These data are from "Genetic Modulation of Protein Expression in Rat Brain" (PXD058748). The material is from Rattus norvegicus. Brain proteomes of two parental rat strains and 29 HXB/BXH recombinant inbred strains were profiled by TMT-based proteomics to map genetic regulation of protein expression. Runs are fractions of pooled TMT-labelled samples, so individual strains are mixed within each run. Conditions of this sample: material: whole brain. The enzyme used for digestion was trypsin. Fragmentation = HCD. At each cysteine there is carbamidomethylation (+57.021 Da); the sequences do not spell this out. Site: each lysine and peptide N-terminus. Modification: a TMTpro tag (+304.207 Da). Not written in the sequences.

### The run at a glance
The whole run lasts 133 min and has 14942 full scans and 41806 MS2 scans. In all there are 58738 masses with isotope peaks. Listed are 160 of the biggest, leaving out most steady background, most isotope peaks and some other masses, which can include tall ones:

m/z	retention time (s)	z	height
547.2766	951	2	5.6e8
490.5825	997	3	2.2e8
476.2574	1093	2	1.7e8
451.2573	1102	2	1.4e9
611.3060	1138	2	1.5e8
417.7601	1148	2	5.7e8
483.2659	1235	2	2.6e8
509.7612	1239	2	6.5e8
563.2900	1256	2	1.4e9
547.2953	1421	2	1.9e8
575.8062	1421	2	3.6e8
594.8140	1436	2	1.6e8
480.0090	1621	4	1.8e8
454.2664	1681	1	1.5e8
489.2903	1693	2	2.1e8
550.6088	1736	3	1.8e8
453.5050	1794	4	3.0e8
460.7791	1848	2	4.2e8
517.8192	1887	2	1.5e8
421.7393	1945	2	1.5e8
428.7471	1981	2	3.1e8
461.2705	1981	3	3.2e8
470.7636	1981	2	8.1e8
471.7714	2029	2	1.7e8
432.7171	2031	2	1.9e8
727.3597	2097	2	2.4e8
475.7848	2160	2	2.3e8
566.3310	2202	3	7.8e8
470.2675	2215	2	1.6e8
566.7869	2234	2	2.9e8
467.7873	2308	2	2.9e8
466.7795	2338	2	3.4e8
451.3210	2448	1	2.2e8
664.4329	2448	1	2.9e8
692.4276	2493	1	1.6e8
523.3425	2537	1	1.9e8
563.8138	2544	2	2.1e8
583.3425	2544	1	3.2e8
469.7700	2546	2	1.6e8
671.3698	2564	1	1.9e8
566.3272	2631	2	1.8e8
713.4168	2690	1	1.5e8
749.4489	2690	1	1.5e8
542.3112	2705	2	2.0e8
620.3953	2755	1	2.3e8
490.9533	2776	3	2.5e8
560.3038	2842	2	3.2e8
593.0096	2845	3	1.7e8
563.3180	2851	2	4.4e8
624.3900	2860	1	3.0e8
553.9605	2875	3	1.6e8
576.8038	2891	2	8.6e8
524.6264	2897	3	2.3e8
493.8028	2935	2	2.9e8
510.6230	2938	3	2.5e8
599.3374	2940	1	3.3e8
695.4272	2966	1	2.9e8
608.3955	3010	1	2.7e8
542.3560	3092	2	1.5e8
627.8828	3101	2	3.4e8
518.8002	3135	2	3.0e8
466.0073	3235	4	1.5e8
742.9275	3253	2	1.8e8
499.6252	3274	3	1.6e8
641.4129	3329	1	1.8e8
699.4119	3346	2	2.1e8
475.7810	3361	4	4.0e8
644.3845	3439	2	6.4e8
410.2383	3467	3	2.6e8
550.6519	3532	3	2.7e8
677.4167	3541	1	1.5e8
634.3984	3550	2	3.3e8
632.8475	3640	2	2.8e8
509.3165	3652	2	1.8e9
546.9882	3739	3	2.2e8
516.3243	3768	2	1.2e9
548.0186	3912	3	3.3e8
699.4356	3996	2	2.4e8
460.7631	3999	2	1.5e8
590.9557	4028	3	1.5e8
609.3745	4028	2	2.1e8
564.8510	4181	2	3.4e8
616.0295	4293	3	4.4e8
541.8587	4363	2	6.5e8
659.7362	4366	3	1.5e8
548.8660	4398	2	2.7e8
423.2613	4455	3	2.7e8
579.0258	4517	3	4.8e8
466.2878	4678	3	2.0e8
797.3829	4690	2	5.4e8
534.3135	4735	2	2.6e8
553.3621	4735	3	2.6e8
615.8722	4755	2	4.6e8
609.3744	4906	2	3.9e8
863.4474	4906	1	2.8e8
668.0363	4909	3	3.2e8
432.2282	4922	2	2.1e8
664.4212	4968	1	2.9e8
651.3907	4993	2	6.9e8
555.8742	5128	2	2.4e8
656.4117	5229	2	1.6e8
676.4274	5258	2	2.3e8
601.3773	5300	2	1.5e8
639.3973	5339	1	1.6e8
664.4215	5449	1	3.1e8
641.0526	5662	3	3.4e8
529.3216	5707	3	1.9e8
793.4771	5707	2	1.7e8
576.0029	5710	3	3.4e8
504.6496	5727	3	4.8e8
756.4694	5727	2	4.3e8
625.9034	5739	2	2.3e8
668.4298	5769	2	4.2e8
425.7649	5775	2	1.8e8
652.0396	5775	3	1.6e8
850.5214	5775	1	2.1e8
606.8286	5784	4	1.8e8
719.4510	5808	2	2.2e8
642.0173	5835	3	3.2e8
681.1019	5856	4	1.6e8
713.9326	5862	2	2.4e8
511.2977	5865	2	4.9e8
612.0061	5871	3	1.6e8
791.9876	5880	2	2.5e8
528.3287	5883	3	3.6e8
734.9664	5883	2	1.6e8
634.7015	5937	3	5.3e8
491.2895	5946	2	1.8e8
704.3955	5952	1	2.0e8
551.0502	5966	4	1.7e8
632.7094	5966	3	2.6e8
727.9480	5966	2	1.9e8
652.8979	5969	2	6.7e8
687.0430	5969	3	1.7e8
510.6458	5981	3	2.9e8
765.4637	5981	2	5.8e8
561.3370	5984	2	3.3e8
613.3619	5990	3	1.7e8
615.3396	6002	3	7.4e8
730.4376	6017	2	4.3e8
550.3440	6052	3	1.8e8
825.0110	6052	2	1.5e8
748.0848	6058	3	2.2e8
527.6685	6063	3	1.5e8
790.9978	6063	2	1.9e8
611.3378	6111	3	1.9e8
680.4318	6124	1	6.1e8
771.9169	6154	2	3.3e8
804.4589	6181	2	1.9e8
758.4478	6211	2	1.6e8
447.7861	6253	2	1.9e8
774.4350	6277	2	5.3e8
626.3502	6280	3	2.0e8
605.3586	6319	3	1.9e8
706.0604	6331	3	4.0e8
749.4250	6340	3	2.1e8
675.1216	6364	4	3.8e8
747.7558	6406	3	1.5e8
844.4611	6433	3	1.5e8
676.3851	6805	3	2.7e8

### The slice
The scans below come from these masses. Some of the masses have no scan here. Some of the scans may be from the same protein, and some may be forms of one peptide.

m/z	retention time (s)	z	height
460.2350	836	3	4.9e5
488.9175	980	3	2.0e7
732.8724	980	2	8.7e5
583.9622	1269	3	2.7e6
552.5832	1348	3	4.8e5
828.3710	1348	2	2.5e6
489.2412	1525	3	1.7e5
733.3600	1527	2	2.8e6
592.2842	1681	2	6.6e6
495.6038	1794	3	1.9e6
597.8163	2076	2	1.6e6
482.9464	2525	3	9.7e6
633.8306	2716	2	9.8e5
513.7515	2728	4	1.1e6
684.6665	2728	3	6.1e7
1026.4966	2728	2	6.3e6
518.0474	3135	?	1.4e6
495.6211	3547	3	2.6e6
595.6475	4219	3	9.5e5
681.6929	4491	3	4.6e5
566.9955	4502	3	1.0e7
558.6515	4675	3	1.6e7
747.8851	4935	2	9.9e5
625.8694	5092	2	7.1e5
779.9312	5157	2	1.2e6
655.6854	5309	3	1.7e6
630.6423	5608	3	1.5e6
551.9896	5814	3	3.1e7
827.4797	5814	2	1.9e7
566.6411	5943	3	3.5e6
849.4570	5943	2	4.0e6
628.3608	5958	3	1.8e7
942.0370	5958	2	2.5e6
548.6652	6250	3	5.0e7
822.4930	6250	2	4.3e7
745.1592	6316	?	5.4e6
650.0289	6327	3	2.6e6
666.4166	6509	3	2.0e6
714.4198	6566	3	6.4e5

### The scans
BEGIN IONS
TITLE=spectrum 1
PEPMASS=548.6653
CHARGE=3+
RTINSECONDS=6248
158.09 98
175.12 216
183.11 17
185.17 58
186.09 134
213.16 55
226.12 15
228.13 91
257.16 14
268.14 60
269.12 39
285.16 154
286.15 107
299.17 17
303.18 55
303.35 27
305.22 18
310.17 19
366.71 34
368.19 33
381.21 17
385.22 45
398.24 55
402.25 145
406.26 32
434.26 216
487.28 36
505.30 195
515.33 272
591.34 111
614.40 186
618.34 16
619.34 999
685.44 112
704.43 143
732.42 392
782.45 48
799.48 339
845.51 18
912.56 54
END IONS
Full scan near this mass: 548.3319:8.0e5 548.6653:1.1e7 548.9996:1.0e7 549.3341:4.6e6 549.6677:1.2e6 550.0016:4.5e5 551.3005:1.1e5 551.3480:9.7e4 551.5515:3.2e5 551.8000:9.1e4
Possible identities: {"EANLLNAVIVQR": "high"}
From: NSFL1 cofactor p47 (Nsfl1c, O35987)
Labelled peaks: 158.09 is y1-NH3, 175.12 is y1, 185.17 is internal VI-CO, 186.09 is internal AN, 213.16 is internal VI, 228.13 is internal NL, 285.16 is internal NAV, 286.15 is y2-NH3, 299.17 is internal ANL, 303.18 is y2, 305.22 is whole tag, 385.22 is y3-NH3, 398.24 is internal LNAV, 402.25 is y3, 406.26 is a1, 434.26 is b1, 487.28 is b2-H2O, 505.30 is b2, 515.33 is y4, 591.34 is a3, 614.40 is y5, 619.34 is b3, 685.44 is y6, 704.43 is a4, 732.42 is b4, 782.45 is y7-NH3, 799.48 is y7, 845.51 is b5, 912.56 is y8

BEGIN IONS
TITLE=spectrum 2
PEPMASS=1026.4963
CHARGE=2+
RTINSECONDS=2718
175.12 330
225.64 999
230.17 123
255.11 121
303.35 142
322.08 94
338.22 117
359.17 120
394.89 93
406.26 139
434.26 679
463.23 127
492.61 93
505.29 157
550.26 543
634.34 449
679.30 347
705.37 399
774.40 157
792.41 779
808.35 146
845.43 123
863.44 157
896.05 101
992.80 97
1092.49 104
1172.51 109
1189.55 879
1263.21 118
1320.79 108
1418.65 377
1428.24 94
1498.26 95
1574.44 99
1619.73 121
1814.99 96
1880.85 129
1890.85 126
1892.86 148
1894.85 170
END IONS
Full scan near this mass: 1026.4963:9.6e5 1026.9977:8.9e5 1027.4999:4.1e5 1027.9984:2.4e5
Possible identities: {"EAEASAPGVQEESSSNR": "high"}
From: PHD finger protein 24 (Phf24, A0A8I6GMB9)
Labelled peaks: 175.12 is y1, 359.17 is y3-NH3, 406.26 is a1, 434.26 is b1, 463.23 is y4, 505.29 is b2, 550.26 is y5, 634.34 is b3, 679.30 is y6, 705.37 is b4, 774.40 is b5-H2O, 792.41 is b5, 808.35 is y7, 845.43 is b6-H2O, 863.44 is b6, 1092.49 is y10, 1172.51 is y11-NH3, 1189.55 is y11, 1418.65 is y14

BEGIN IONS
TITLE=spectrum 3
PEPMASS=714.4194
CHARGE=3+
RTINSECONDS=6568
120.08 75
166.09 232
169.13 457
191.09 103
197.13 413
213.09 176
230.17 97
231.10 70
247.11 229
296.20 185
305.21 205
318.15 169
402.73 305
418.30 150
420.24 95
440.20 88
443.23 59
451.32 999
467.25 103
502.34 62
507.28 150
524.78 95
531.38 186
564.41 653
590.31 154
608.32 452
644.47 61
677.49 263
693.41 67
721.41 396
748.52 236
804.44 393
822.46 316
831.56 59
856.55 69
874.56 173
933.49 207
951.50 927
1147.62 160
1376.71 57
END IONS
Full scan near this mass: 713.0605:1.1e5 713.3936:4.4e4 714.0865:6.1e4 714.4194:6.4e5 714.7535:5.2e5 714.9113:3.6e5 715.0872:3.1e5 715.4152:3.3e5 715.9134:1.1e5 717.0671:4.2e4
Possible identities: {"DSTLTEPVVM(+15.99)ALLK": "high"}
From: Serine/threonine-protein phosphatase 2A 56 kDa regulatory subunit (Ppp2r5c, A0A8I6A0C3)
Labelled peaks: 169.13 is internal PV-CO, 197.13 is internal PV, 213.09 is internal TE-H2O, 231.10 is internal TE, 247.11 is internal VM(+15.99), 296.20 is internal PVV, 305.21 is whole tag, 318.15 is internal VM(+15.99)A, 420.24 is b1, 443.23 is internal PVVM(+15.99), 451.32 is y1, 507.28 is b2, 564.41 is y2, 590.31 is b3-H2O, 608.32 is b3, 677.49 is y3, 693.41 is a4, 721.41 is b4, 748.52 is y4, 804.44 is b5-H2O, 822.46 is b5, 831.56 is y5-CH4SO, 933.49 is b6-H2O, 951.50 is b6, 1147.62 is b8

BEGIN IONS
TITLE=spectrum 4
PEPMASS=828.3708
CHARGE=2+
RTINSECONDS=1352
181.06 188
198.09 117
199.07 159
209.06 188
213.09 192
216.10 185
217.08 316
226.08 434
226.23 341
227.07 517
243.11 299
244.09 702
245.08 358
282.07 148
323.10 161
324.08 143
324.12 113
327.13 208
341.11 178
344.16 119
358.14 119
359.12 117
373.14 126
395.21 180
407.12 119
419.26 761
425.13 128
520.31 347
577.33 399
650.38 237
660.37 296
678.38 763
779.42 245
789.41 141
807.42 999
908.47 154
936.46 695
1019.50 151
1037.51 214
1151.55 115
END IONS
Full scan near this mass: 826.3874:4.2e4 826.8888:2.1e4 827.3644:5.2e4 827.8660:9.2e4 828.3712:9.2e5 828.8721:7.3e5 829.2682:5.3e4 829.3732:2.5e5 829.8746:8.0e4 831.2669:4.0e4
Possible identities: {"NTGTEETNQDEN": "high"}
From: Guanylate cyclase soluble subunit beta-1 (Gucy1b1, P20595)
Labelled peaks: 198.09 is internal TN-H2O, 216.10 is internal TN, 243.11 is internal NQ, 244.09 is y2-H2O, 245.08 is y2-NH3, 344.16 is internal TNQ, 358.14 is internal NQD, 359.12 is y3-H2O, 373.14 is internal QDE, 419.26 is b1, 520.31 is b2, 577.33 is b3, 650.38 is a4, 660.37 is b4-H2O, 678.38 is b4, 779.42 is a5, 789.41 is b5-H2O, 807.42 is b5, 908.47 is a6, 936.46 is b6, 1019.50 is b7-H2O, 1037.51 is b7, 1151.55 is b8

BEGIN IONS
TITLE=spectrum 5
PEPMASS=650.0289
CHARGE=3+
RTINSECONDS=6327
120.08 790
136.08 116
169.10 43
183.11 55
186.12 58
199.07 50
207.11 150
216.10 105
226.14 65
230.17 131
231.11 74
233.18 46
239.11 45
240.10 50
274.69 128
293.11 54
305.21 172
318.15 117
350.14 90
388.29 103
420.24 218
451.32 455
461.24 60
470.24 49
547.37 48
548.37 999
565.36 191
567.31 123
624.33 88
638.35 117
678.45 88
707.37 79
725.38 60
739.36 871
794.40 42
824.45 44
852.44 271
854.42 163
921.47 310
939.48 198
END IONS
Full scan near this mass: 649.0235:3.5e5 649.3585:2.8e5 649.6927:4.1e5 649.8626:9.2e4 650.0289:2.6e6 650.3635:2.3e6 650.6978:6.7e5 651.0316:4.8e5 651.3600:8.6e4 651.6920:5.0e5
Possible identities: {"DFGDLSFTNVPK": "high"}
From: Arginase-2, mitochondrial (Arg2, O08701)
Labelled peaks: 120.08 is immonium F, 216.10 is internal TN, 274.69 is y2(2+), 305.21 is whole tag, 420.24 is b1, 451.32 is y1, 548.37 is y2, 567.31 is b2, 624.33 is b3, 739.36 is b4, 824.45 is a5, 852.44 is b5, 921.47 is b6-H2O, 939.48 is b6

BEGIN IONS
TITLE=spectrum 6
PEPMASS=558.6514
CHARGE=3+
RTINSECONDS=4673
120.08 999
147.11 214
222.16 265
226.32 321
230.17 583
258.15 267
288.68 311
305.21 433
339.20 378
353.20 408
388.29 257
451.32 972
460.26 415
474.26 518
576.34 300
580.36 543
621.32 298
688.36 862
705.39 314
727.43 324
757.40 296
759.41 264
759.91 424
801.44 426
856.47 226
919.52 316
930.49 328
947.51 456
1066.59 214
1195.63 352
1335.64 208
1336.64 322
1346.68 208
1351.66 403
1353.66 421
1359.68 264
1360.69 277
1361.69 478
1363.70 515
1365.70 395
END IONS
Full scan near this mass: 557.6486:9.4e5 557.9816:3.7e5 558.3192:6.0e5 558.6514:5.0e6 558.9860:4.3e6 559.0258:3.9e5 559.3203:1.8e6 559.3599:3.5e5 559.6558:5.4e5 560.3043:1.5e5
Possible identities: {"RDELEFEK": "high"}
From: Fasciculation and elongation protein zeta-1 (Fez1, P97577) (or a close relative)
Labelled peaks: 120.08 is immonium F, 288.68 is b2(2+), 305.21 is whole tag, 353.20 is b3(2+), 451.32 is y1, 474.26 is b5(2+), 576.34 is b2, 580.36 is y2, 688.36 is b3-NH3, 705.39 is b3, 727.43 is y3, 801.44 is b4-NH3, 856.47 is y4, 919.52 is a5, 930.49 is b5-NH3, 947.51 is b5

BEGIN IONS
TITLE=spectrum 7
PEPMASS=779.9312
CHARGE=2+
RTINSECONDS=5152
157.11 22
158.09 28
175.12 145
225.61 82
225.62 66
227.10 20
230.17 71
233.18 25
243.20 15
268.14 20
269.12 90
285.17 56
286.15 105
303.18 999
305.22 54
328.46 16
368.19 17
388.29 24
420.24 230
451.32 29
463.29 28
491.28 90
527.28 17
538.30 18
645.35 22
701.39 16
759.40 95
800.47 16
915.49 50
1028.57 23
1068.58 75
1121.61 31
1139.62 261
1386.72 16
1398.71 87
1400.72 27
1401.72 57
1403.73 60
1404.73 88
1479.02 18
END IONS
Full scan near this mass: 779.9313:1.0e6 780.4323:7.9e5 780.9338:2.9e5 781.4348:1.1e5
Possible identities: {"DAPGNVGLLDQR": "high"}
From: Carboxylic ester hydrolase (Ache, A0A9K3Y822)
Labelled peaks: 157.11 is y1-H2O, 158.09 is y1-NH3, 175.12 is y1, 269.12 is internal PGN, 285.17 is y2-H2O, 286.15 is y2-NH3, 303.18 is y2, 305.22 is whole tag, 368.19 is internal PGNV, 420.24 is b1, 463.29 is a2, 491.28 is b2, 538.30 is internal PGNVGL, 645.35 is b4, 701.39 is y6, 759.40 is b5, 800.47 is y7, 915.49 is b7, 1028.57 is b8, 1068.58 is y10, 1121.61 is y11-H2O, 1139.62 is y11

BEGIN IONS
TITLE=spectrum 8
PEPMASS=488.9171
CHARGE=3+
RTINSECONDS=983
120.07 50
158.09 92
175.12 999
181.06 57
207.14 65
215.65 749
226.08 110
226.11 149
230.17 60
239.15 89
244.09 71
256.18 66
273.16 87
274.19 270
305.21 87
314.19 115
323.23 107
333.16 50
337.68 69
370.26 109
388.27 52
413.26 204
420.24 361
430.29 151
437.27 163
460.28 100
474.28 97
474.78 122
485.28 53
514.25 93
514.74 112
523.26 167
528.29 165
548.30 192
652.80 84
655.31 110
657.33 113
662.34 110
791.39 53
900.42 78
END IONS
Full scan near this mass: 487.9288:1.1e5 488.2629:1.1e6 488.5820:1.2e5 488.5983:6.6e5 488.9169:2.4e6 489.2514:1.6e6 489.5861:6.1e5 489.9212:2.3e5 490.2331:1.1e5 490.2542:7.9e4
Possible identities: {"DQNEEDVRR": "high"}
From: Cathepsin S (Ctss, Q02765)
Labelled peaks: 158.09 is y1-NH3, 175.12 is y1, 207.14 is y3-NH3(2+), 215.65 is y3(2+), 226.08 is internal NE-H2O, 244.09 is internal NE, 256.18 is internal VR, 273.16 is y4(2+), 305.21 is whole tag, 314.19 is y2-NH3, 337.68 is y5(2+), 413.26 is y3-NH3, 420.24 is b1, 430.29 is y3, 514.25 is y8-H2O(2+), 514.74 is y8-NH3(2+), 523.26 is y8(2+), 528.29 is y4-NH3, 548.30 is b2, 657.33 is y5-NH3, 662.34 is b3, 791.39 is b4, 900.42 is y7-NH3

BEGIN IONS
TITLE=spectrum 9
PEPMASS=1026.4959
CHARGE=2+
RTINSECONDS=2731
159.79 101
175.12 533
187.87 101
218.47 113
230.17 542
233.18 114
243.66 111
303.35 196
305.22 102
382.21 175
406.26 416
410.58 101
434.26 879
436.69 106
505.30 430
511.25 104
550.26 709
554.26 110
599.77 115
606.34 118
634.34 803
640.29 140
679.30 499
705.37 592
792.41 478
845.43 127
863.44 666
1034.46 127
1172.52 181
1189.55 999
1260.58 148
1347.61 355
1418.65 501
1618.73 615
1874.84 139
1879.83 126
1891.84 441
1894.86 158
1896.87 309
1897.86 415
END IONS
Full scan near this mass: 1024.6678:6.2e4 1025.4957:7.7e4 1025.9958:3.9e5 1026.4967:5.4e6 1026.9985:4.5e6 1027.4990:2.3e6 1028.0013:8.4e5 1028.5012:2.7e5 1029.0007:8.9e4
The same precursor as scan 2 and at about the same time. The peaks in common include scan 2's b4, b5, b6, y1, y5, y6, y11 and y14.
Possible identities: {"EAEASAPGVQEESSSNR": "high"}
From: PHD finger protein 24 (Phf24, A0A8I6GMB9)
Labelled peaks: 175.12 is y1, 305.22 is whole tag, 382.21 is internal PGVQ, 406.26 is a1, 434.26 is b1, 505.30 is b2, 511.25 is internal PGVQE, 550.26 is y5, 606.34 is a3, 634.34 is b3, 640.29 is internal PGVQEE, 679.30 is y6, 705.37 is b4, 792.41 is b5, 845.43 is b6-H2O, 863.44 is b6, 1172.52 is y11-NH3, 1189.55 is y11, 1260.58 is y12, 1347.61 is y13, 1418.65 is y14, 1618.73 is y16

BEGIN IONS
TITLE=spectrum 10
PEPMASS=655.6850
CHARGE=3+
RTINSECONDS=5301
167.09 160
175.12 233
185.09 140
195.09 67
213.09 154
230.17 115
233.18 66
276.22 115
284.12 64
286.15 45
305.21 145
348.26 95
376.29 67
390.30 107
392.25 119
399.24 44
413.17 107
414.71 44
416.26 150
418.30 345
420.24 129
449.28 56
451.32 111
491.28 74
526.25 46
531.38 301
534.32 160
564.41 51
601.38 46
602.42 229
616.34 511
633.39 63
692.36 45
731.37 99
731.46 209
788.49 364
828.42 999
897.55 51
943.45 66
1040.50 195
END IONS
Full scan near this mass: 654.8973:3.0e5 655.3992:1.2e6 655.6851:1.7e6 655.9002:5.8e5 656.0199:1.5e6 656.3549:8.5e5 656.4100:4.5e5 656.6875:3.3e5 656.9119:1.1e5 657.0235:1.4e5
Possible identities: {"LLAEGHPDPDAELQR": "high"}
From: RNA-binding protein 25 (Rbm25, A0A8I6GMR5)
Labelled peaks: 167.09 is internal GH-CO, 175.12 is y1, 185.09 is internal PD-CO, 195.09 is internal GH, 213.09 is internal PD, 284.12 is internal PDA, 286.15 is y2-NH3, 305.21 is whole tag, 390.30 is a1, 399.24 is y3-NH3, 413.17 is internal PDAE, 414.71 is y7(2+), 416.26 is y3, 418.30 is b1, 526.25 is internal PDAEL, 531.38 is b2, 602.42 is b3, 616.34 is y5, 731.37 is y6, 731.46 is b4, 788.49 is b5, 828.42 is y7, 943.45 is y8, 1040.50 is y9

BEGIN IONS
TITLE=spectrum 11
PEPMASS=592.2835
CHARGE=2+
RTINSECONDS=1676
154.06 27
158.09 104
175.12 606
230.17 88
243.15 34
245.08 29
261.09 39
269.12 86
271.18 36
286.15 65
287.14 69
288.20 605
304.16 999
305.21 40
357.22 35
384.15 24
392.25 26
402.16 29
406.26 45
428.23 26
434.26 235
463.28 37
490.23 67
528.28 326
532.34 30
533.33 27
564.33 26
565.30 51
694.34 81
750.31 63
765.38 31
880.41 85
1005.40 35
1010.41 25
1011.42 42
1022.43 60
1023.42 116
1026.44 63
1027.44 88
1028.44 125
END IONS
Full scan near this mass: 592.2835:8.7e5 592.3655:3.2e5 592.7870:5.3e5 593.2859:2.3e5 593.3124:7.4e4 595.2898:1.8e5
Possible identities: {"EMEADER": "high"}
From: RNA-binding protein 25 (Rbm25, A0A8I6GMR5)
Labelled peaks: 158.09 is y1-NH3, 175.12 is y1, 245.08 is internal DE, 261.09 is internal ME, 286.15 is y2-H2O, 287.14 is y2-NH3, 304.16 is y2, 305.21 is whole tag, 402.16 is y3-NH3, 406.26 is a1, 434.26 is b1, 490.23 is y4, 565.30 is b2, 694.34 is b3, 750.31 is y6, 765.38 is b4, 880.41 is b5

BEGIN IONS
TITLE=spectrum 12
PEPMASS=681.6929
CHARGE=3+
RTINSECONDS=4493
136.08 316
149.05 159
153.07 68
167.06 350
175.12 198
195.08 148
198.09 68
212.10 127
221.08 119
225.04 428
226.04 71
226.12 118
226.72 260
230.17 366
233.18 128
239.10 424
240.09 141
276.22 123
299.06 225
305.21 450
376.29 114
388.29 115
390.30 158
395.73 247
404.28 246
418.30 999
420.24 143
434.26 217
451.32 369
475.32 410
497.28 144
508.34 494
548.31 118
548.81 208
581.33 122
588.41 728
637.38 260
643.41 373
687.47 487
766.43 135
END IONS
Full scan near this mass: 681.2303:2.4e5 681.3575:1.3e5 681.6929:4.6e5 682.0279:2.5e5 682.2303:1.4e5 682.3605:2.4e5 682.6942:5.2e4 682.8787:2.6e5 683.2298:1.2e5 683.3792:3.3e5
Possible identities: {"LPQM(+15.99)ETEGAEEGK": "high"}
From: E3 ubiquitin-protein ligase UBR4 (Ubr4, Q2TL32)
Labelled peaks: 305.21 is whole tag, 390.30 is a1, 418.30 is b1, 451.32 is y1, 508.34 is y2, 637.38 is y3, 643.41 is b3, 766.43 is y4

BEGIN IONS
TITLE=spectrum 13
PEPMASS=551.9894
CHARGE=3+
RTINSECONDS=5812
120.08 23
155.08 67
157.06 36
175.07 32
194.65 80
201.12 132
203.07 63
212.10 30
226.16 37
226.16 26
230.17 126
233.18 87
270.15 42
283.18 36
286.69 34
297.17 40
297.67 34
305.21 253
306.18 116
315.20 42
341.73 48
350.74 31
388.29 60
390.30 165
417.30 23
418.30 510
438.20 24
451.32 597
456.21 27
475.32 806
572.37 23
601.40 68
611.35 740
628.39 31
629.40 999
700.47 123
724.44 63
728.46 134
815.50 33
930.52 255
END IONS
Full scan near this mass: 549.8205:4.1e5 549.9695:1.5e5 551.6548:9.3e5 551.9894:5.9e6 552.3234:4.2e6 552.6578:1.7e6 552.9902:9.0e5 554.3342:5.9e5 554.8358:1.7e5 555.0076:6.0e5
Possible identities: {"LGPGVSDICK": "high"}
From: Prosaposin (Psap, P10960)
Labelled peaks: 155.08 is internal GP, 175.07 is internal SD-CO, 203.07 is internal SD, 212.10 is internal GPG, 226.16 is y1(2+), 297.67 is y2-NH3(2+), 305.21 is whole tag, 306.18 is y2(2+), 390.30 is a1, 418.30 is b1, 451.32 is y1, 456.21 is internal PGVSD, 475.32 is b2, 572.37 is b3, 601.40 is a4, 611.35 is y2, 629.40 is b4, 700.47 is a5, 724.44 is y3, 728.46 is b5, 815.50 is b6, 930.52 is b7

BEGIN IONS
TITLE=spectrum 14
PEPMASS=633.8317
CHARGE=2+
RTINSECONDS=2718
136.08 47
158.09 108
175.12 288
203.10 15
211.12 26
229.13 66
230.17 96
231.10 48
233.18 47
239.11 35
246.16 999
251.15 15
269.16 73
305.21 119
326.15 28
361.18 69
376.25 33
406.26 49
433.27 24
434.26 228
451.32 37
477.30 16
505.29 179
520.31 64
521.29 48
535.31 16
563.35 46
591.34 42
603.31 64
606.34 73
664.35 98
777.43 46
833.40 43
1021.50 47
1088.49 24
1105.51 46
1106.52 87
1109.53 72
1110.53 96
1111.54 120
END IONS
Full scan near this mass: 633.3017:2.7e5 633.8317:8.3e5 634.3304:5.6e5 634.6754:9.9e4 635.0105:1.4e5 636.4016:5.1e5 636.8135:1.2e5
Possible identities: {"ETELEDAR": "high"}
From: SH3 domain-binding protein 5 (Sh3bp5, Q91Y80)
Labelled peaks: 158.09 is y1-NH3, 175.12 is y1, 203.10 is internal TE-CO, 229.13 is y2-NH3, 231.10 is internal TE, 246.16 is y2, 305.21 is whole tag, 361.18 is y3, 406.26 is a1, 434.26 is b1, 535.31 is b2, 603.31 is y5, 664.35 is b3, 777.43 is b4, 833.40 is y7, 1021.50 is b6

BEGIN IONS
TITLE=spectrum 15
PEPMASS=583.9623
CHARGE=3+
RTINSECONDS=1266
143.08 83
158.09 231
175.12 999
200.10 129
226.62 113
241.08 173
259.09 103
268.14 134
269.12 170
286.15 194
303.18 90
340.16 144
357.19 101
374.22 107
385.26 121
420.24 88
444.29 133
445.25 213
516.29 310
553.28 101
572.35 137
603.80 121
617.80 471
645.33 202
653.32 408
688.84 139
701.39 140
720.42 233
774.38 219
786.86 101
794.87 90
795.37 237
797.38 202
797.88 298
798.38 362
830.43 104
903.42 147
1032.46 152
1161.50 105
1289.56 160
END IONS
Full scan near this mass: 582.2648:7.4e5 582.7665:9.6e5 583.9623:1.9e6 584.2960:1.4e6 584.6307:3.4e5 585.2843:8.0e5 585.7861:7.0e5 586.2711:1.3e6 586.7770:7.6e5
Possible identities: {"RQEEEEEAAAQR": "high"}
From: 28S rRNA (uridine-N(3))-methyltransferase (Spout1, A0A8I5ZVR0)
Labelled peaks: 143.08 is internal AA, 158.09 is y1-NH3, 175.12 is y1, 200.10 is internal AQ, 241.08 is internal EE-H2O, 259.09 is internal EE, 286.15 is y2-NH3, 303.18 is y2, 357.19 is y3-NH3, 374.22 is y3, 445.25 is y4, 516.29 is y5, 553.28 is b6(2+), 572.35 is b2-NH3, 617.80 is b7(2+), 645.33 is y6, 653.32 is b8(2+), 688.84 is b9(2+), 701.39 is b3-NH3, 774.38 is y7, 830.43 is b4-NH3, 903.42 is y8, 1032.46 is y9, 1161.50 is y10, 1289.56 is y11

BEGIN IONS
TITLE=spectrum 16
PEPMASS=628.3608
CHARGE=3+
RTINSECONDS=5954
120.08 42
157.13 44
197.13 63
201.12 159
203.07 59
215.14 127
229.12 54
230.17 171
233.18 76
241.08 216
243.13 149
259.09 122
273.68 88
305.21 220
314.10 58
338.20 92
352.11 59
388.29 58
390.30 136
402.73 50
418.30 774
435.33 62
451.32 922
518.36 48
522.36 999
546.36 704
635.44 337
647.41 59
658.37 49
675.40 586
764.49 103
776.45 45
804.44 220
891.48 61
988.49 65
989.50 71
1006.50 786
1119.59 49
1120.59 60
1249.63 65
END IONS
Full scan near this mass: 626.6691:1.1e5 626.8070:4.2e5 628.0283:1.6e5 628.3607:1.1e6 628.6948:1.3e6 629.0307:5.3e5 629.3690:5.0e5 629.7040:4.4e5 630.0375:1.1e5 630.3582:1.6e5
Possible identities: {"LQEESDLELAK": "high"}
From: Eukaryotic translation initiation factor 3 subunit J (Eif3j, A0JPM9)
Labelled peaks: 201.12 is internal DL-CO, 203.07 is internal SD, 215.14 is internal LE-CO, 229.12 is internal DL, 241.08 is internal EE-H2O, 243.13 is internal LE, 259.09 is internal EE, 305.21 is whole tag, 390.30 is a1, 418.30 is b1, 451.32 is y1, 518.36 is a2, 522.36 is y2, 546.36 is b2, 635.44 is y3, 647.41 is a3, 658.37 is b3-NH3, 675.40 is b3, 764.49 is y4, 776.45 is a4, 804.44 is b4, 891.48 is b5, 988.49 is b6-H2O, 989.50 is b6-H2O+i, 1006.50 is b6, 1119.59 is b7, 1120.59 is b7+i

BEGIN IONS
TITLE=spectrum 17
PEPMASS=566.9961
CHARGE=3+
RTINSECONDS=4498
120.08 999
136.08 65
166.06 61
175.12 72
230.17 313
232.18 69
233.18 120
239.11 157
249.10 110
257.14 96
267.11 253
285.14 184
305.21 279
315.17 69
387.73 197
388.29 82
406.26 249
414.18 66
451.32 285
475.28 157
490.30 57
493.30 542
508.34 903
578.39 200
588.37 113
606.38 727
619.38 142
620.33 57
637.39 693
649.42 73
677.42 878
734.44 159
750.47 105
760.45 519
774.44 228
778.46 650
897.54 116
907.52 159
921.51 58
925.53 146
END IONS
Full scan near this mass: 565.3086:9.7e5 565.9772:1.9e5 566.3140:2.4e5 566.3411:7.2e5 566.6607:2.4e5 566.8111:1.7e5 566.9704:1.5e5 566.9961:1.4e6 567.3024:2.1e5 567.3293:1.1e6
Possible identities: {"TSLATFHEGK": "high"}
From: WD repeat and FYVE domain-containing protein 1 (Wdfy1, A0A0G2K3L8)
Labelled peaks: 120.08 is immonium F, 239.11 is internal HE-CO, 249.10 is internal HE-H2O, 257.14 is internal FH-CO, 267.11 is internal HE, 285.14 is internal FH, 305.21 is whole tag, 387.73 is y4(2+), 406.26 is b1, 414.18 is internal FHE, 451.32 is y1, 475.28 is b2-H2O, 493.30 is b2, 508.34 is y2, 578.39 is a3, 588.37 is b3-H2O, 606.38 is b3, 619.38 is y3-H2O, 637.39 is y3, 649.42 is a4, 677.42 is b4, 750.47 is a5, 760.45 is b5-H2O, 774.44 is y4, 778.46 is b5, 897.54 is a6, 907.52 is b6-H2O, 921.51 is y5, 925.53 is b6

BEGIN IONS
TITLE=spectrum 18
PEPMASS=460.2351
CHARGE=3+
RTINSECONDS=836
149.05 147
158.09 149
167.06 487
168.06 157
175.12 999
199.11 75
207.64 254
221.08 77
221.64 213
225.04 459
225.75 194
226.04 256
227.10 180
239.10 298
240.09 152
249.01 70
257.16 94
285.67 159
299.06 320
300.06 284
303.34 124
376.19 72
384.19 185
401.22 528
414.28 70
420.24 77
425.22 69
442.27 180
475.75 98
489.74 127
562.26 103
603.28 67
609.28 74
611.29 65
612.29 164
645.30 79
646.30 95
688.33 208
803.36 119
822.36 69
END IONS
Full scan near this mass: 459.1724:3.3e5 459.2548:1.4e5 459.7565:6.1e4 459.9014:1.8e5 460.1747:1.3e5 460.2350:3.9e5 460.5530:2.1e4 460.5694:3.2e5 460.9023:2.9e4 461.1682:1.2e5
Possible identities: {"DRDSAEPER": "high"}
From: SIN3 transcription regulator family member B (Sin3b, A0ABK0LBX2)
Labelled peaks: 158.09 is y1-NH3, 175.12 is y1, 384.19 is y3-NH3, 401.22 is y3, 420.24 is b1, 425.22 is b5(2+), 489.74 is b6(2+), 688.33 is y6, 803.36 is y7

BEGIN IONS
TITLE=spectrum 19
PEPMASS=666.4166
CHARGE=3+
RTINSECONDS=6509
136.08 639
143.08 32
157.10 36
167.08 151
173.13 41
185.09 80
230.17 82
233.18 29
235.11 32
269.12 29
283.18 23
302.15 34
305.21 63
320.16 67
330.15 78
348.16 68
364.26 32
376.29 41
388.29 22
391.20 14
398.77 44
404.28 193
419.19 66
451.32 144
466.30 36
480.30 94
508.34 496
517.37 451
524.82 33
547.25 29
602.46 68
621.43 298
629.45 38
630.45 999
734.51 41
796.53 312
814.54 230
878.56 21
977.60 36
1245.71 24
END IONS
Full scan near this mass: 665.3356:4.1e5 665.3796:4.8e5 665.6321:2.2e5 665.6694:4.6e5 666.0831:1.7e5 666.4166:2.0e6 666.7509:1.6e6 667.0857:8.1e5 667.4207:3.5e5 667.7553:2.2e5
Possible identities: {"VLIPSYAAGSIIGK": "high"}
From: NOVA alternative splicing regulator 2 (Nova2, F1M4H5)
Labelled peaks: 136.08 is immonium Y, 143.08 is internal AA, 157.10 is internal PS-CO, 167.08 is internal PS-H2O, 185.09 is internal PS, 235.11 is internal YA, 305.21 is whole tag, 330.15 is internal PSY-H2O, 348.16 is internal PSY, 376.29 is a1, 404.28 is b1, 419.19 is internal PSYA, 451.32 is y1, 466.30 is y7-H2O(2+), 508.34 is y2, 517.37 is b2, 547.25 is internal PSYAAG, 602.46 is a3, 621.43 is y3, 630.45 is b3, 734.51 is y4, 796.53 is b5-H2O, 814.54 is b5, 878.56 is y6, 977.60 is b6, 1245.71 is b10-H2O

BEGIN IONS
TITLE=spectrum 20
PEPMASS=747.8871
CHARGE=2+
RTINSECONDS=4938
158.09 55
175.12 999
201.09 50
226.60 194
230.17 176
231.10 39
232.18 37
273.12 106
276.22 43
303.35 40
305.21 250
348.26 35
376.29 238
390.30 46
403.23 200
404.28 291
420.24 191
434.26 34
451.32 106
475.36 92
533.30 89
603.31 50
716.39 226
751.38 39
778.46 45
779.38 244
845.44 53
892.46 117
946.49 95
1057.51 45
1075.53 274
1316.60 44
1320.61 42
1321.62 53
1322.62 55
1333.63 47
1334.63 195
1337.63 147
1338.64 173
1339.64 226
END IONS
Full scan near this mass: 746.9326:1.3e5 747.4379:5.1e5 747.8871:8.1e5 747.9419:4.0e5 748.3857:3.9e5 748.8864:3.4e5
Possible identities: {"DETELAELDR": "high"}
From: Nuclear receptor coactivator (Ncoa1, A0A8I6GLM3)
Labelled peaks: 158.09 is y1-NH3, 175.12 is y1, 201.09 is internal AE, 231.10 is internal ET, 273.12 is y2-NH3, 305.21 is whole tag, 403.23 is y3, 420.24 is b1, 603.31 is y5, 716.39 is y6, 751.38 is a4, 779.38 is b4, 845.44 is y7, 892.46 is b5, 946.49 is y8, 1057.51 is y9-H2O, 1075.53 is y9

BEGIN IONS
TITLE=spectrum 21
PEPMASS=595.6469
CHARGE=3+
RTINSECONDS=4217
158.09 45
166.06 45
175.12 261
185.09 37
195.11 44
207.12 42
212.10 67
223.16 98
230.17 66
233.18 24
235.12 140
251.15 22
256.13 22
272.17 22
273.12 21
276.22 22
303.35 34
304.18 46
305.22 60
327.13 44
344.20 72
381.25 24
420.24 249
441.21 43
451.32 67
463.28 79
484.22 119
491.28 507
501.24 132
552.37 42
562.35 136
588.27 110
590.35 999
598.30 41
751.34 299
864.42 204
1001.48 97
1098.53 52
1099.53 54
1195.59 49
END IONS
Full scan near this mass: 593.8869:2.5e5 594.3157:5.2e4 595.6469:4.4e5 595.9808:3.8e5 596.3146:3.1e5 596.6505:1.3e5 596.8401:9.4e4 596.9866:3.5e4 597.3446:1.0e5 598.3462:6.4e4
Possible identities: {"DAVPPHIYSPNDR": "high"}
From: Interleukin-1 receptor accessory protein (Il1rap, Q63621)
Labelled peaks: 158.09 is y1-NH3, 175.12 is y1, 185.09 is internal SP, 195.11 is internal PP, 207.12 is internal PH-CO, 212.10 is internal PN, 223.16 is internal HI-CO, 235.12 is internal PH, 251.15 is internal HI, 273.12 is y2-NH3, 305.22 is whole tag, 327.13 is internal PND, 420.24 is b1, 463.28 is a2, 484.22 is y4-NH3, 491.28 is b2, 501.24 is y4, 562.35 is a3, 588.27 is y5, 590.35 is b3, 598.30 is y10(2+), 751.34 is y6, 864.42 is y7, 1001.48 is y8, 1098.53 is y9, 1099.53 is y9+i, 1195.59 is y10

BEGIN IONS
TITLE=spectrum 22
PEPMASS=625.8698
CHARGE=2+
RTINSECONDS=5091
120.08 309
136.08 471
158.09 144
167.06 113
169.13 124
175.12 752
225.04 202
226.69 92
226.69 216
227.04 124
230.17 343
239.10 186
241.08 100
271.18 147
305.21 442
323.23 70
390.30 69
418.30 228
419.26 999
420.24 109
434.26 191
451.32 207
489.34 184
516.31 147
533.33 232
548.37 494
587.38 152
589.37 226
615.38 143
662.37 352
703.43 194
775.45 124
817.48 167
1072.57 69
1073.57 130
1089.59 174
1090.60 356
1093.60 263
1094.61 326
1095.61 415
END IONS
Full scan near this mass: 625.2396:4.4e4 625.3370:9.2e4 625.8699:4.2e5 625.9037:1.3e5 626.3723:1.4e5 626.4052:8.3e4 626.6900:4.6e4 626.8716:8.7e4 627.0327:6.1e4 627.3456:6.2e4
Possible identities: {"EVEITSLR": "medium"}
From: GRIP and coiled-coil domain-containing protein 1 (Gcc1, A6IEA5), if the peptide is right
Labelled peaks: 158.09 is y1-NH3, 175.12 is y1, 271.18 is y2-NH3, 305.21 is whole tag, 434.26 is b1, 533.33 is b2, 589.37 is y5, 662.37 is b3, 775.45 is b4, 817.48 is y7

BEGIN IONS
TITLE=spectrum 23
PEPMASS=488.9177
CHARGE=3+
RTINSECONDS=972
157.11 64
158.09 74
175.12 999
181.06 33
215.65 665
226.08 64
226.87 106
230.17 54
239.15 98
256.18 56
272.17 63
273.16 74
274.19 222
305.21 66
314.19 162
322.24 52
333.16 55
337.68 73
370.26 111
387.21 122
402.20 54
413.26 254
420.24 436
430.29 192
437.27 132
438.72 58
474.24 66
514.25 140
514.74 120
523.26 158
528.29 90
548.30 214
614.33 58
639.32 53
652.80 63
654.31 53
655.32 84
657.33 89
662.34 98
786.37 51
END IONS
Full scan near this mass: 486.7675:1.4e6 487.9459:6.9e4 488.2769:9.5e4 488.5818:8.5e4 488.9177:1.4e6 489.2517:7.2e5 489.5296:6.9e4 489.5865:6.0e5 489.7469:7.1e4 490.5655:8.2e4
The same precursor as scan 8 and at about the same time. Shared peaks include scan 8's b2, b3, y1, y3, y3(2+), y4(2+), y5(2+) and y8(2+).
Possible identities: {"DQNEEDVRR": "high"}
From: Cathepsin S (Ctss, Q02765)
Labelled peaks: 157.11 is y1-H2O, 158.09 is y1-NH3, 175.12 is y1, 215.65 is y3(2+), 256.18 is internal VR, 273.16 is y4(2+), 305.21 is whole tag, 314.19 is y2-NH3, 337.68 is y5(2+), 402.20 is y6(2+), 413.26 is y3-NH3, 420.24 is b1, 430.29 is y3, 514.25 is y8-H2O(2+), 514.74 is y8-NH3(2+), 523.26 is y8(2+), 528.29 is y4-NH3, 548.30 is b2, 657.33 is y5-NH3, 662.34 is b3, 786.37 is y6-NH3

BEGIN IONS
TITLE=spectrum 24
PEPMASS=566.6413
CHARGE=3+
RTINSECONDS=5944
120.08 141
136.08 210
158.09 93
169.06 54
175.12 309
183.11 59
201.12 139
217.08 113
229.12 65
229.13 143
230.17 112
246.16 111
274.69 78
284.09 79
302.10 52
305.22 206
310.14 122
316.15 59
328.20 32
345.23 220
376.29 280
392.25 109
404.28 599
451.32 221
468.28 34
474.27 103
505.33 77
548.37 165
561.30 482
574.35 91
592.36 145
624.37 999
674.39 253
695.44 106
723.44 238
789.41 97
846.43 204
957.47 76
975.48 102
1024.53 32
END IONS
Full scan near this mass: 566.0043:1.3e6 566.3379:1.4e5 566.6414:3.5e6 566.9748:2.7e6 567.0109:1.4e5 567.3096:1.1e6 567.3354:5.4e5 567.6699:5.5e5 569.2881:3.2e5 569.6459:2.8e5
Possible identities: {"VYGVEGDLSEVAR": "high"}
From: Diphosphomevalonate decarboxylase (Mvd, Q62967)
Labelled peaks: 136.08 is immonium Y, 158.09 is y1-NH3, 175.12 is y1, 183.11 is internal LS-H2O, 201.12 is internal LS, 217.08 is internal SE, 229.12 is internal VE, 229.13 is y2-NH3, 246.16 is y2, 284.09 is internal EGD-H2O, 302.10 is internal EGD, 305.22 is whole tag, 316.15 is internal DLS, 328.20 is y3-NH3, 345.23 is y3, 376.29 is a1, 404.28 is b1, 474.27 is y4, 561.30 is y5, 624.37 is b3, 674.39 is y6, 695.44 is a4, 723.44 is b4, 789.41 is y7, 846.43 is y8, 957.47 is y9-H2O, 975.48 is y9, 1024.53 is b7

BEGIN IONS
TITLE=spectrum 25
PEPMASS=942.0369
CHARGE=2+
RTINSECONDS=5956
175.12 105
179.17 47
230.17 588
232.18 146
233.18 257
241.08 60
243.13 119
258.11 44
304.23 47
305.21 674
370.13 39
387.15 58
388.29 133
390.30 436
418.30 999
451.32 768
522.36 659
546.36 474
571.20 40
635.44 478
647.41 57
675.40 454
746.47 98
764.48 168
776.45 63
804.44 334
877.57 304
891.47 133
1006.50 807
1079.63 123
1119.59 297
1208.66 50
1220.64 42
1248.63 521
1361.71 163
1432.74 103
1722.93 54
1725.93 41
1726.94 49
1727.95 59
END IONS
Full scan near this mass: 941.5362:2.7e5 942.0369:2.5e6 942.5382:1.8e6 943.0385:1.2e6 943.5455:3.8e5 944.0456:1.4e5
The same neutral mass as scan 16, at another charge and at about the same time. Shared peaks include scan 16's b4, b5, b6, b7, y1, y2, y3 and y4.
Possible identities: {"LQEESDLELAK": "high"}
From: Eukaryotic translation initiation factor 3 subunit J (Eif3j, A0JPM9)
Labelled peaks: 243.13 is internal LE, 258.11 is internal QE, 305.21 is whole tag, 387.15 is internal QEE, 390.30 is a1, 418.30 is b1, 451.32 is y1, 522.36 is y2, 546.36 is b2, 635.44 is y3, 647.41 is a3, 675.40 is b3, 746.47 is y4-H2O, 764.48 is y4, 776.45 is a4, 804.44 is b4, 877.57 is y5, 891.47 is b5, 1006.50 is b6, 1079.63 is y7, 1119.59 is b7, 1208.66 is y8, 1220.64 is a8, 1248.63 is b8, 1361.71 is b9, 1432.74 is b10

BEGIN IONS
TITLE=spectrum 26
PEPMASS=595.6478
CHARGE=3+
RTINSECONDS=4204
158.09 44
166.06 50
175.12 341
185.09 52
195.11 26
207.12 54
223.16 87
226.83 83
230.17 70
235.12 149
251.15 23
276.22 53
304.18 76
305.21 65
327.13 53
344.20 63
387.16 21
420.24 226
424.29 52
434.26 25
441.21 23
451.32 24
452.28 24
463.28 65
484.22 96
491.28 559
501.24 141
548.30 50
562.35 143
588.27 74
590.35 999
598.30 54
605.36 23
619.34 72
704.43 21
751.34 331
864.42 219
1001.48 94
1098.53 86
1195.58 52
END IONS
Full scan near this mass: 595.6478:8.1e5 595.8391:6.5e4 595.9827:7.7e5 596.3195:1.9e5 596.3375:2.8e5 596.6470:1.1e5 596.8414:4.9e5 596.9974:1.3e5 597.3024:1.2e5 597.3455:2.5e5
Same precursor as scan 21 and at about the same time. Shared peaks include scan 21's y4, y5, y6, y7, y8, y9, y10 and y10(2+).
Possible identities: {"DAVPPHIYSPNDR": "high"}
From: Interleukin-1 receptor accessory protein (Il1rap, Q63621)
Labelled peaks: 158.09 is y1-NH3, 175.12 is y1, 185.09 is internal SP, 195.11 is internal PP, 207.12 is internal PH-CO, 223.16 is internal HI-CO, 235.12 is internal PH, 251.15 is internal HI, 305.21 is whole tag, 327.13 is internal PND, 387.16 is y3-NH3, 420.24 is b1, 463.28 is a2, 484.22 is y4-NH3, 491.28 is b2, 501.24 is y4, 562.35 is a3, 588.27 is y5, 590.35 is b3, 598.30 is y10(2+), 751.34 is y6, 864.42 is y7, 1001.48 is y8, 1098.53 is y9, 1195.58 is y10

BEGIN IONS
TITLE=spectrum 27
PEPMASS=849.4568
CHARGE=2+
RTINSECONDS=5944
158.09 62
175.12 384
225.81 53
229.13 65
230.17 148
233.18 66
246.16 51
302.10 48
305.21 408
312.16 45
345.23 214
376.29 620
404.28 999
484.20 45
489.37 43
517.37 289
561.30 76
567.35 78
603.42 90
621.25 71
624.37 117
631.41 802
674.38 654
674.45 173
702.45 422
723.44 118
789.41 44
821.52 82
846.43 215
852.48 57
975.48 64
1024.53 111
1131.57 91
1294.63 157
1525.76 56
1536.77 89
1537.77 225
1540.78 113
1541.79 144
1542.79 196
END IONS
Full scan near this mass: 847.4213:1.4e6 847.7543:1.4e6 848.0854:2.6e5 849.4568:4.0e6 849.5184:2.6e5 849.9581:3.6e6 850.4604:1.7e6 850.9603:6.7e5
Same neutral mass as scan 24, in a different charge state and at about the same time. Shared peaks include that scan's y1, y2, y3, y5, y6, y7, y8 and y9.
Possible identities: {"VYGVEGDLSEVAR": "high"}
From: Diphosphomevalonate decarboxylase (Mvd, Q62967)
Labelled peaks: 158.09 is y1-NH3, 175.12 is y1, 229.13 is y2-NH3, 246.16 is y2, 302.10 is internal EGD, 305.21 is whole tag, 345.23 is y3, 376.29 is a1, 404.28 is b1, 561.30 is y5, 567.35 is b2, 624.37 is b3, 674.38 is y6, 723.44 is b4, 789.41 is y7, 846.43 is y8, 852.48 is b5, 975.48 is y9, 1024.53 is b7, 1131.57 is y11, 1294.63 is y12

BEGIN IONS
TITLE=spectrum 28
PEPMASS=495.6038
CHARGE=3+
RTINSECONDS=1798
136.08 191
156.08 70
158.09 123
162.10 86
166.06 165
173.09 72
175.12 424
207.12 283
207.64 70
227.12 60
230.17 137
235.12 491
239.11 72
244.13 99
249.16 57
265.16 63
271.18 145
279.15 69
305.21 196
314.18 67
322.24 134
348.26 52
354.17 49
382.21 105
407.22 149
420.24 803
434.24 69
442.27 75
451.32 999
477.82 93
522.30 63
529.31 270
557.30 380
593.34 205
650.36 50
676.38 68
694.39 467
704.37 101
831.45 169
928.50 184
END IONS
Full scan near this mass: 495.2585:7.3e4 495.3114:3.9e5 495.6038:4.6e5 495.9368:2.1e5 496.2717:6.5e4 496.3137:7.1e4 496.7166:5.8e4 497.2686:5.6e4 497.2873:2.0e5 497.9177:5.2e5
Possible identities: {"DHPHTAAYLR": "high"}
From: peptidyl-tRNA hydrolase (Ptrhd1, D3ZBG6)
Labelled peaks: 136.08 is immonium Y, 158.09 is y1-NH3, 173.09 is internal TA, 175.12 is y1, 207.12 is internal HP-CO, 235.12 is internal HP, 239.11 is internal HT, 244.13 is internal TAA, 271.18 is y2-NH3, 279.15 is b2(2+), 305.21 is whole tag, 407.22 is y7-H2O(2+), 420.24 is b1, 434.24 is y3-NH3, 522.30 is y4, 529.31 is a2, 557.30 is b2, 593.34 is y5, 676.38 is y6-H2O, 694.39 is y6, 831.45 is y7, 928.50 is y8

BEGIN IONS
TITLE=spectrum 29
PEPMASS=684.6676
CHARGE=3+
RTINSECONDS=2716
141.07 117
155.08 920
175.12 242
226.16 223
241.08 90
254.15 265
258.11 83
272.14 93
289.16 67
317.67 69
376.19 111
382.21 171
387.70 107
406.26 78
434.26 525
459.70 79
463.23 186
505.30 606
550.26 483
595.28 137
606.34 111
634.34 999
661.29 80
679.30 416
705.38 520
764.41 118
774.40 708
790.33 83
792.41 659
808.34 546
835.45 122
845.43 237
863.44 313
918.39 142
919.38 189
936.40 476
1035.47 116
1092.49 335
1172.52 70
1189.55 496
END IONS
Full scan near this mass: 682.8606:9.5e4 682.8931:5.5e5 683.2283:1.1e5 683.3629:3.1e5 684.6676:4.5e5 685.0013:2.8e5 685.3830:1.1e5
Same neutral mass as scan 2, at another charge and at about the same time. Recurring here: scan 2's b6, y1, y4, y5, y6, y7, y10 and y11.
Possible identities: {"EAEASAPGVQEESSSNR": "high"}
From: PHD finger protein 24 (Phf24, A0A8I6GMB9)
Labelled peaks: 155.08 is internal PG, 175.12 is y1, 254.15 is internal PGV, 258.11 is internal QE, 272.14 is y2-NH3, 289.16 is y2, 376.19 is y3, 382.21 is internal PGVQ, 406.26 is a1, 434.26 is b1, 459.70 is y8-H2O(2+), 463.23 is y4, 505.30 is b2, 550.26 is y5, 595.28 is y11(2+), 606.34 is a3, 634.34 is b3, 661.29 is y6-H2O, 679.30 is y6, 705.38 is b4, 764.41 is a5, 774.40 is b5-H2O, 790.33 is y7-H2O, 792.41 is b5, 808.34 is y7, 835.45 is a6, 845.43 is b6-H2O, 863.44 is b6, 918.39 is y8-H2O, 919.38 is y8-NH3, 936.40 is y8, 1035.47 is y9, 1092.49 is y10, 1172.52 is y11-NH3, 1189.55 is y11

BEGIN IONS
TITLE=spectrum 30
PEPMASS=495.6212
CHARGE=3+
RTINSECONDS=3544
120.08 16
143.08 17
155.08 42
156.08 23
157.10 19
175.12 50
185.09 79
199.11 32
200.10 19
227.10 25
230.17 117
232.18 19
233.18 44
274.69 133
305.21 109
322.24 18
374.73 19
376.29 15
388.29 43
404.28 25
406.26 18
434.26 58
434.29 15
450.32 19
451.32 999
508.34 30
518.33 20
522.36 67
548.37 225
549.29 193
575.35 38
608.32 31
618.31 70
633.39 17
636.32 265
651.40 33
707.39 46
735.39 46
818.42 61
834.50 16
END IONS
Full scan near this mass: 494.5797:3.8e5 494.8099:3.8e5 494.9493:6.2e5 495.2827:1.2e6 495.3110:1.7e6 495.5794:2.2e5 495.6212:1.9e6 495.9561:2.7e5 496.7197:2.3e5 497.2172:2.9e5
Possible identities: {"EDSVTTPK": "fairly high"}
From: Rho GTPase activating protein 23 (Arhgap23, F1M2D4)
Labelled peaks: 199.11 is internal TP, 274.69 is y2(2+), 305.21 is whole tag, 406.26 is a1, 434.26 is b1, 434.29 is y1-NH3, 451.32 is y1, 548.37 is y2, 549.29 is b2, 608.32 is a3, 618.31 is b3-H2O, 636.32 is b3, 707.39 is a4, 735.39 is b4, 818.42 is b5-H2O

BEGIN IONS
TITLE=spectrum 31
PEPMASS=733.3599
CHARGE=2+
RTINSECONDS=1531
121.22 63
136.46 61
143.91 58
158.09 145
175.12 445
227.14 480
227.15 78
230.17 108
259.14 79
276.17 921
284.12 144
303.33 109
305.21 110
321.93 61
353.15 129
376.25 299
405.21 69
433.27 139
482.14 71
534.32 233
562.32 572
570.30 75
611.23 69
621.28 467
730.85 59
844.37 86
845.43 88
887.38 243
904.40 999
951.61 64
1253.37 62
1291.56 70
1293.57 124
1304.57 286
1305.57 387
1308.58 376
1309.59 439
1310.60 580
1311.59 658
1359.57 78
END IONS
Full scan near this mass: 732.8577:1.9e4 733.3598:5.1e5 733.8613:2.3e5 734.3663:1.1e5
Possible identities: {"AGEPGESEETR": "high"}
From: Transcription initiation factor TFIID subunit 11 (Taf11, Q5U1X0)
Labelled peaks: 158.09 is y1-NH3, 175.12 is y1, 259.14 is y2-NH3, 276.17 is y2, 284.12 is internal GEP, 305.21 is whole tag, 376.25 is b1, 405.21 is y3, 433.27 is b2, 534.32 is a3, 562.32 is b3, 621.28 is y5, 845.43 is b6, 887.38 is y8-NH3, 904.40 is y8

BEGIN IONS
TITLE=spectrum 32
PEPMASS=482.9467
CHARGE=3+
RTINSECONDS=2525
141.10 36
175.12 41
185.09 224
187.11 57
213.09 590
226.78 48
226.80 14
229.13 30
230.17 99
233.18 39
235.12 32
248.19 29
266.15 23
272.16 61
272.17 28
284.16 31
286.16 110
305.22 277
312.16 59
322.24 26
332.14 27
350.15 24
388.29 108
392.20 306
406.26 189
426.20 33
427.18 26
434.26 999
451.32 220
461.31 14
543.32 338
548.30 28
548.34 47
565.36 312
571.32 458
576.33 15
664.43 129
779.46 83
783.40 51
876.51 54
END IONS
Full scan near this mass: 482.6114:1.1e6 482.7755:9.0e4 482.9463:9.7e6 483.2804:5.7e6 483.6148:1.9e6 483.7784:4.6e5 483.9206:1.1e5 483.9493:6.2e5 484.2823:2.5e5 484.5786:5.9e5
Possible identities: {"EHPDVNK": "high"}
From: E3 ubiquitin-protein ligase UBR4 (Ubr4, Q2TL32)
Labelled peaks: 185.09 is internal PD-CO, 213.09 is internal PD, 235.12 is internal HP, 286.16 is b2(2+), 305.22 is whole tag, 312.16 is internal PDV, 350.15 is internal HPD, 392.20 is b4(2+), 406.26 is a1, 426.20 is internal PDVN, 434.26 is b1, 451.32 is y1, 543.32 is a2, 548.34 is y2-NH3, 565.36 is y2, 571.32 is b2, 664.43 is y3, 779.46 is y4, 783.40 is b4, 876.51 is y5

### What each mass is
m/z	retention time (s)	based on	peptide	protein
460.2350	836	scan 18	DRDSAEPER	Sin3b
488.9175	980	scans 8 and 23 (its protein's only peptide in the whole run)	DQNEEDVRR	Ctss (rests on one peptide)
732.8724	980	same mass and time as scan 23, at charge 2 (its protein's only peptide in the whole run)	DQNEEDVRR	Ctss (rests on one peptide)
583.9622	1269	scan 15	RQEEEEEAAAQR	Spout1
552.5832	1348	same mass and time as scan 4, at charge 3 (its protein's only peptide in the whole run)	NTGTEETNQDEN	Gucy1b1 (rests on one peptide)
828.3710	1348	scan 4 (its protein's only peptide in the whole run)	NTGTEETNQDEN	Gucy1b1 (rests on one peptide)
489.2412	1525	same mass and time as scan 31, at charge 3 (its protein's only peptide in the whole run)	AGEPGESEETR	Taf11 (rests on one peptide)
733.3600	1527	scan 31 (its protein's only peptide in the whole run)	AGEPGESEETR	Taf11 (rests on one peptide)
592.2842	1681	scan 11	EMEADER	Rbm25
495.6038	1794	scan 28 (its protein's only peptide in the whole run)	DHPHTAAYLR	Ptrhd1 (rests on one peptide)
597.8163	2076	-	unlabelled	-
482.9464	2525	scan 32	EHPDVNK	Ubr4
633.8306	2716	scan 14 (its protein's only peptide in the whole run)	ETELEDAR	Sh3bp5 (rests on one peptide)
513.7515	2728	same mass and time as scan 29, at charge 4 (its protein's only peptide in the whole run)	EAEASAPGVQEESSSNR	Phf24 (rests on one peptide)
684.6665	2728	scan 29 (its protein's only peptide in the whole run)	EAEASAPGVQEESSSNR	Phf24 (rests on one peptide)
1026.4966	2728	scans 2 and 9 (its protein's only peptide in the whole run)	EAEASAPGVQEESSSNR	Phf24 (rests on one peptide)
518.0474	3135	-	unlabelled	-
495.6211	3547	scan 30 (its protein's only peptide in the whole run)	EDSVTTPK	Arhgap23 (rests on one peptide)
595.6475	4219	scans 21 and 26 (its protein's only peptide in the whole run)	DAVPPHIYSPNDR	Il1rap (rests on one peptide)
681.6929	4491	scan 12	LPQM(+15.99)ETEGAEEGK	Ubr4
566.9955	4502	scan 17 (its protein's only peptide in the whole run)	TSLATFHEGK	Wdfy1 (rests on one peptide)
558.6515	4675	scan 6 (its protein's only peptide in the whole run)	RDELEFEK	Fez1 (or a close relative) (rests on one peptide)
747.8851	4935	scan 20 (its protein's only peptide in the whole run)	DETELAELDR	Ncoa1 (rests on one peptide)
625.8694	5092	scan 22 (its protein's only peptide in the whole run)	EVEITSLR (uncertain)	Gcc1, if the peptide is right (rests on one peptide)
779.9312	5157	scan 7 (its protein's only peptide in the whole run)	DAPGNVGLLDQR	Ache (rests on one peptide)
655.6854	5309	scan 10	LLAEGHPDPDAELQR	Rbm25
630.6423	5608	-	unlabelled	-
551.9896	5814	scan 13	LGPGVSDICK	Psap
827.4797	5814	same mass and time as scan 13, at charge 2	LGPGVSDICK	Psap
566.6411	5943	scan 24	VYGVEGDLSEVAR	Mvd
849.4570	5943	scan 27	VYGVEGDLSEVAR	Mvd
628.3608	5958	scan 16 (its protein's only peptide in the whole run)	LQEESDLELAK	Eif3j (rests on one peptide)
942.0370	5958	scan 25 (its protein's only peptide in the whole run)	LQEESDLELAK	Eif3j (rests on one peptide)
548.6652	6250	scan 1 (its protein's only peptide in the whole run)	EANLLNAVIVQR	Nsfl1c (rests on one peptide)
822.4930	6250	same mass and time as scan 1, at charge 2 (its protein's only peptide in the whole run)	EANLLNAVIVQR	Nsfl1c (rests on one peptide)
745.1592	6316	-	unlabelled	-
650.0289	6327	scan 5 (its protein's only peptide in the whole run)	DFGDLSFTNVPK	Arg2 (rests on one peptide)
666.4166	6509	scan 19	VLIPSYAAGSIIGK	Nova2
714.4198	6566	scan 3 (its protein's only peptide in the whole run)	DSTLTEPVVM(+15.99)ALLK	Ppp2r5c (rests on one peptide)

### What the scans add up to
- Scans 10 and 11: 2 peptides of RNA-binding protein 25 (Rbm25, A0A8I6GMR5). These scans cover residues 540-546 and 562-576 of its 855 residues.
- Scans 12 and 32: 2 peptides of E3 ubiquitin-protein ligase UBR4 (Ubr4, Q2TL32). These scans cover residues 2596-2608 and 4784-4790 of its 5194 residues.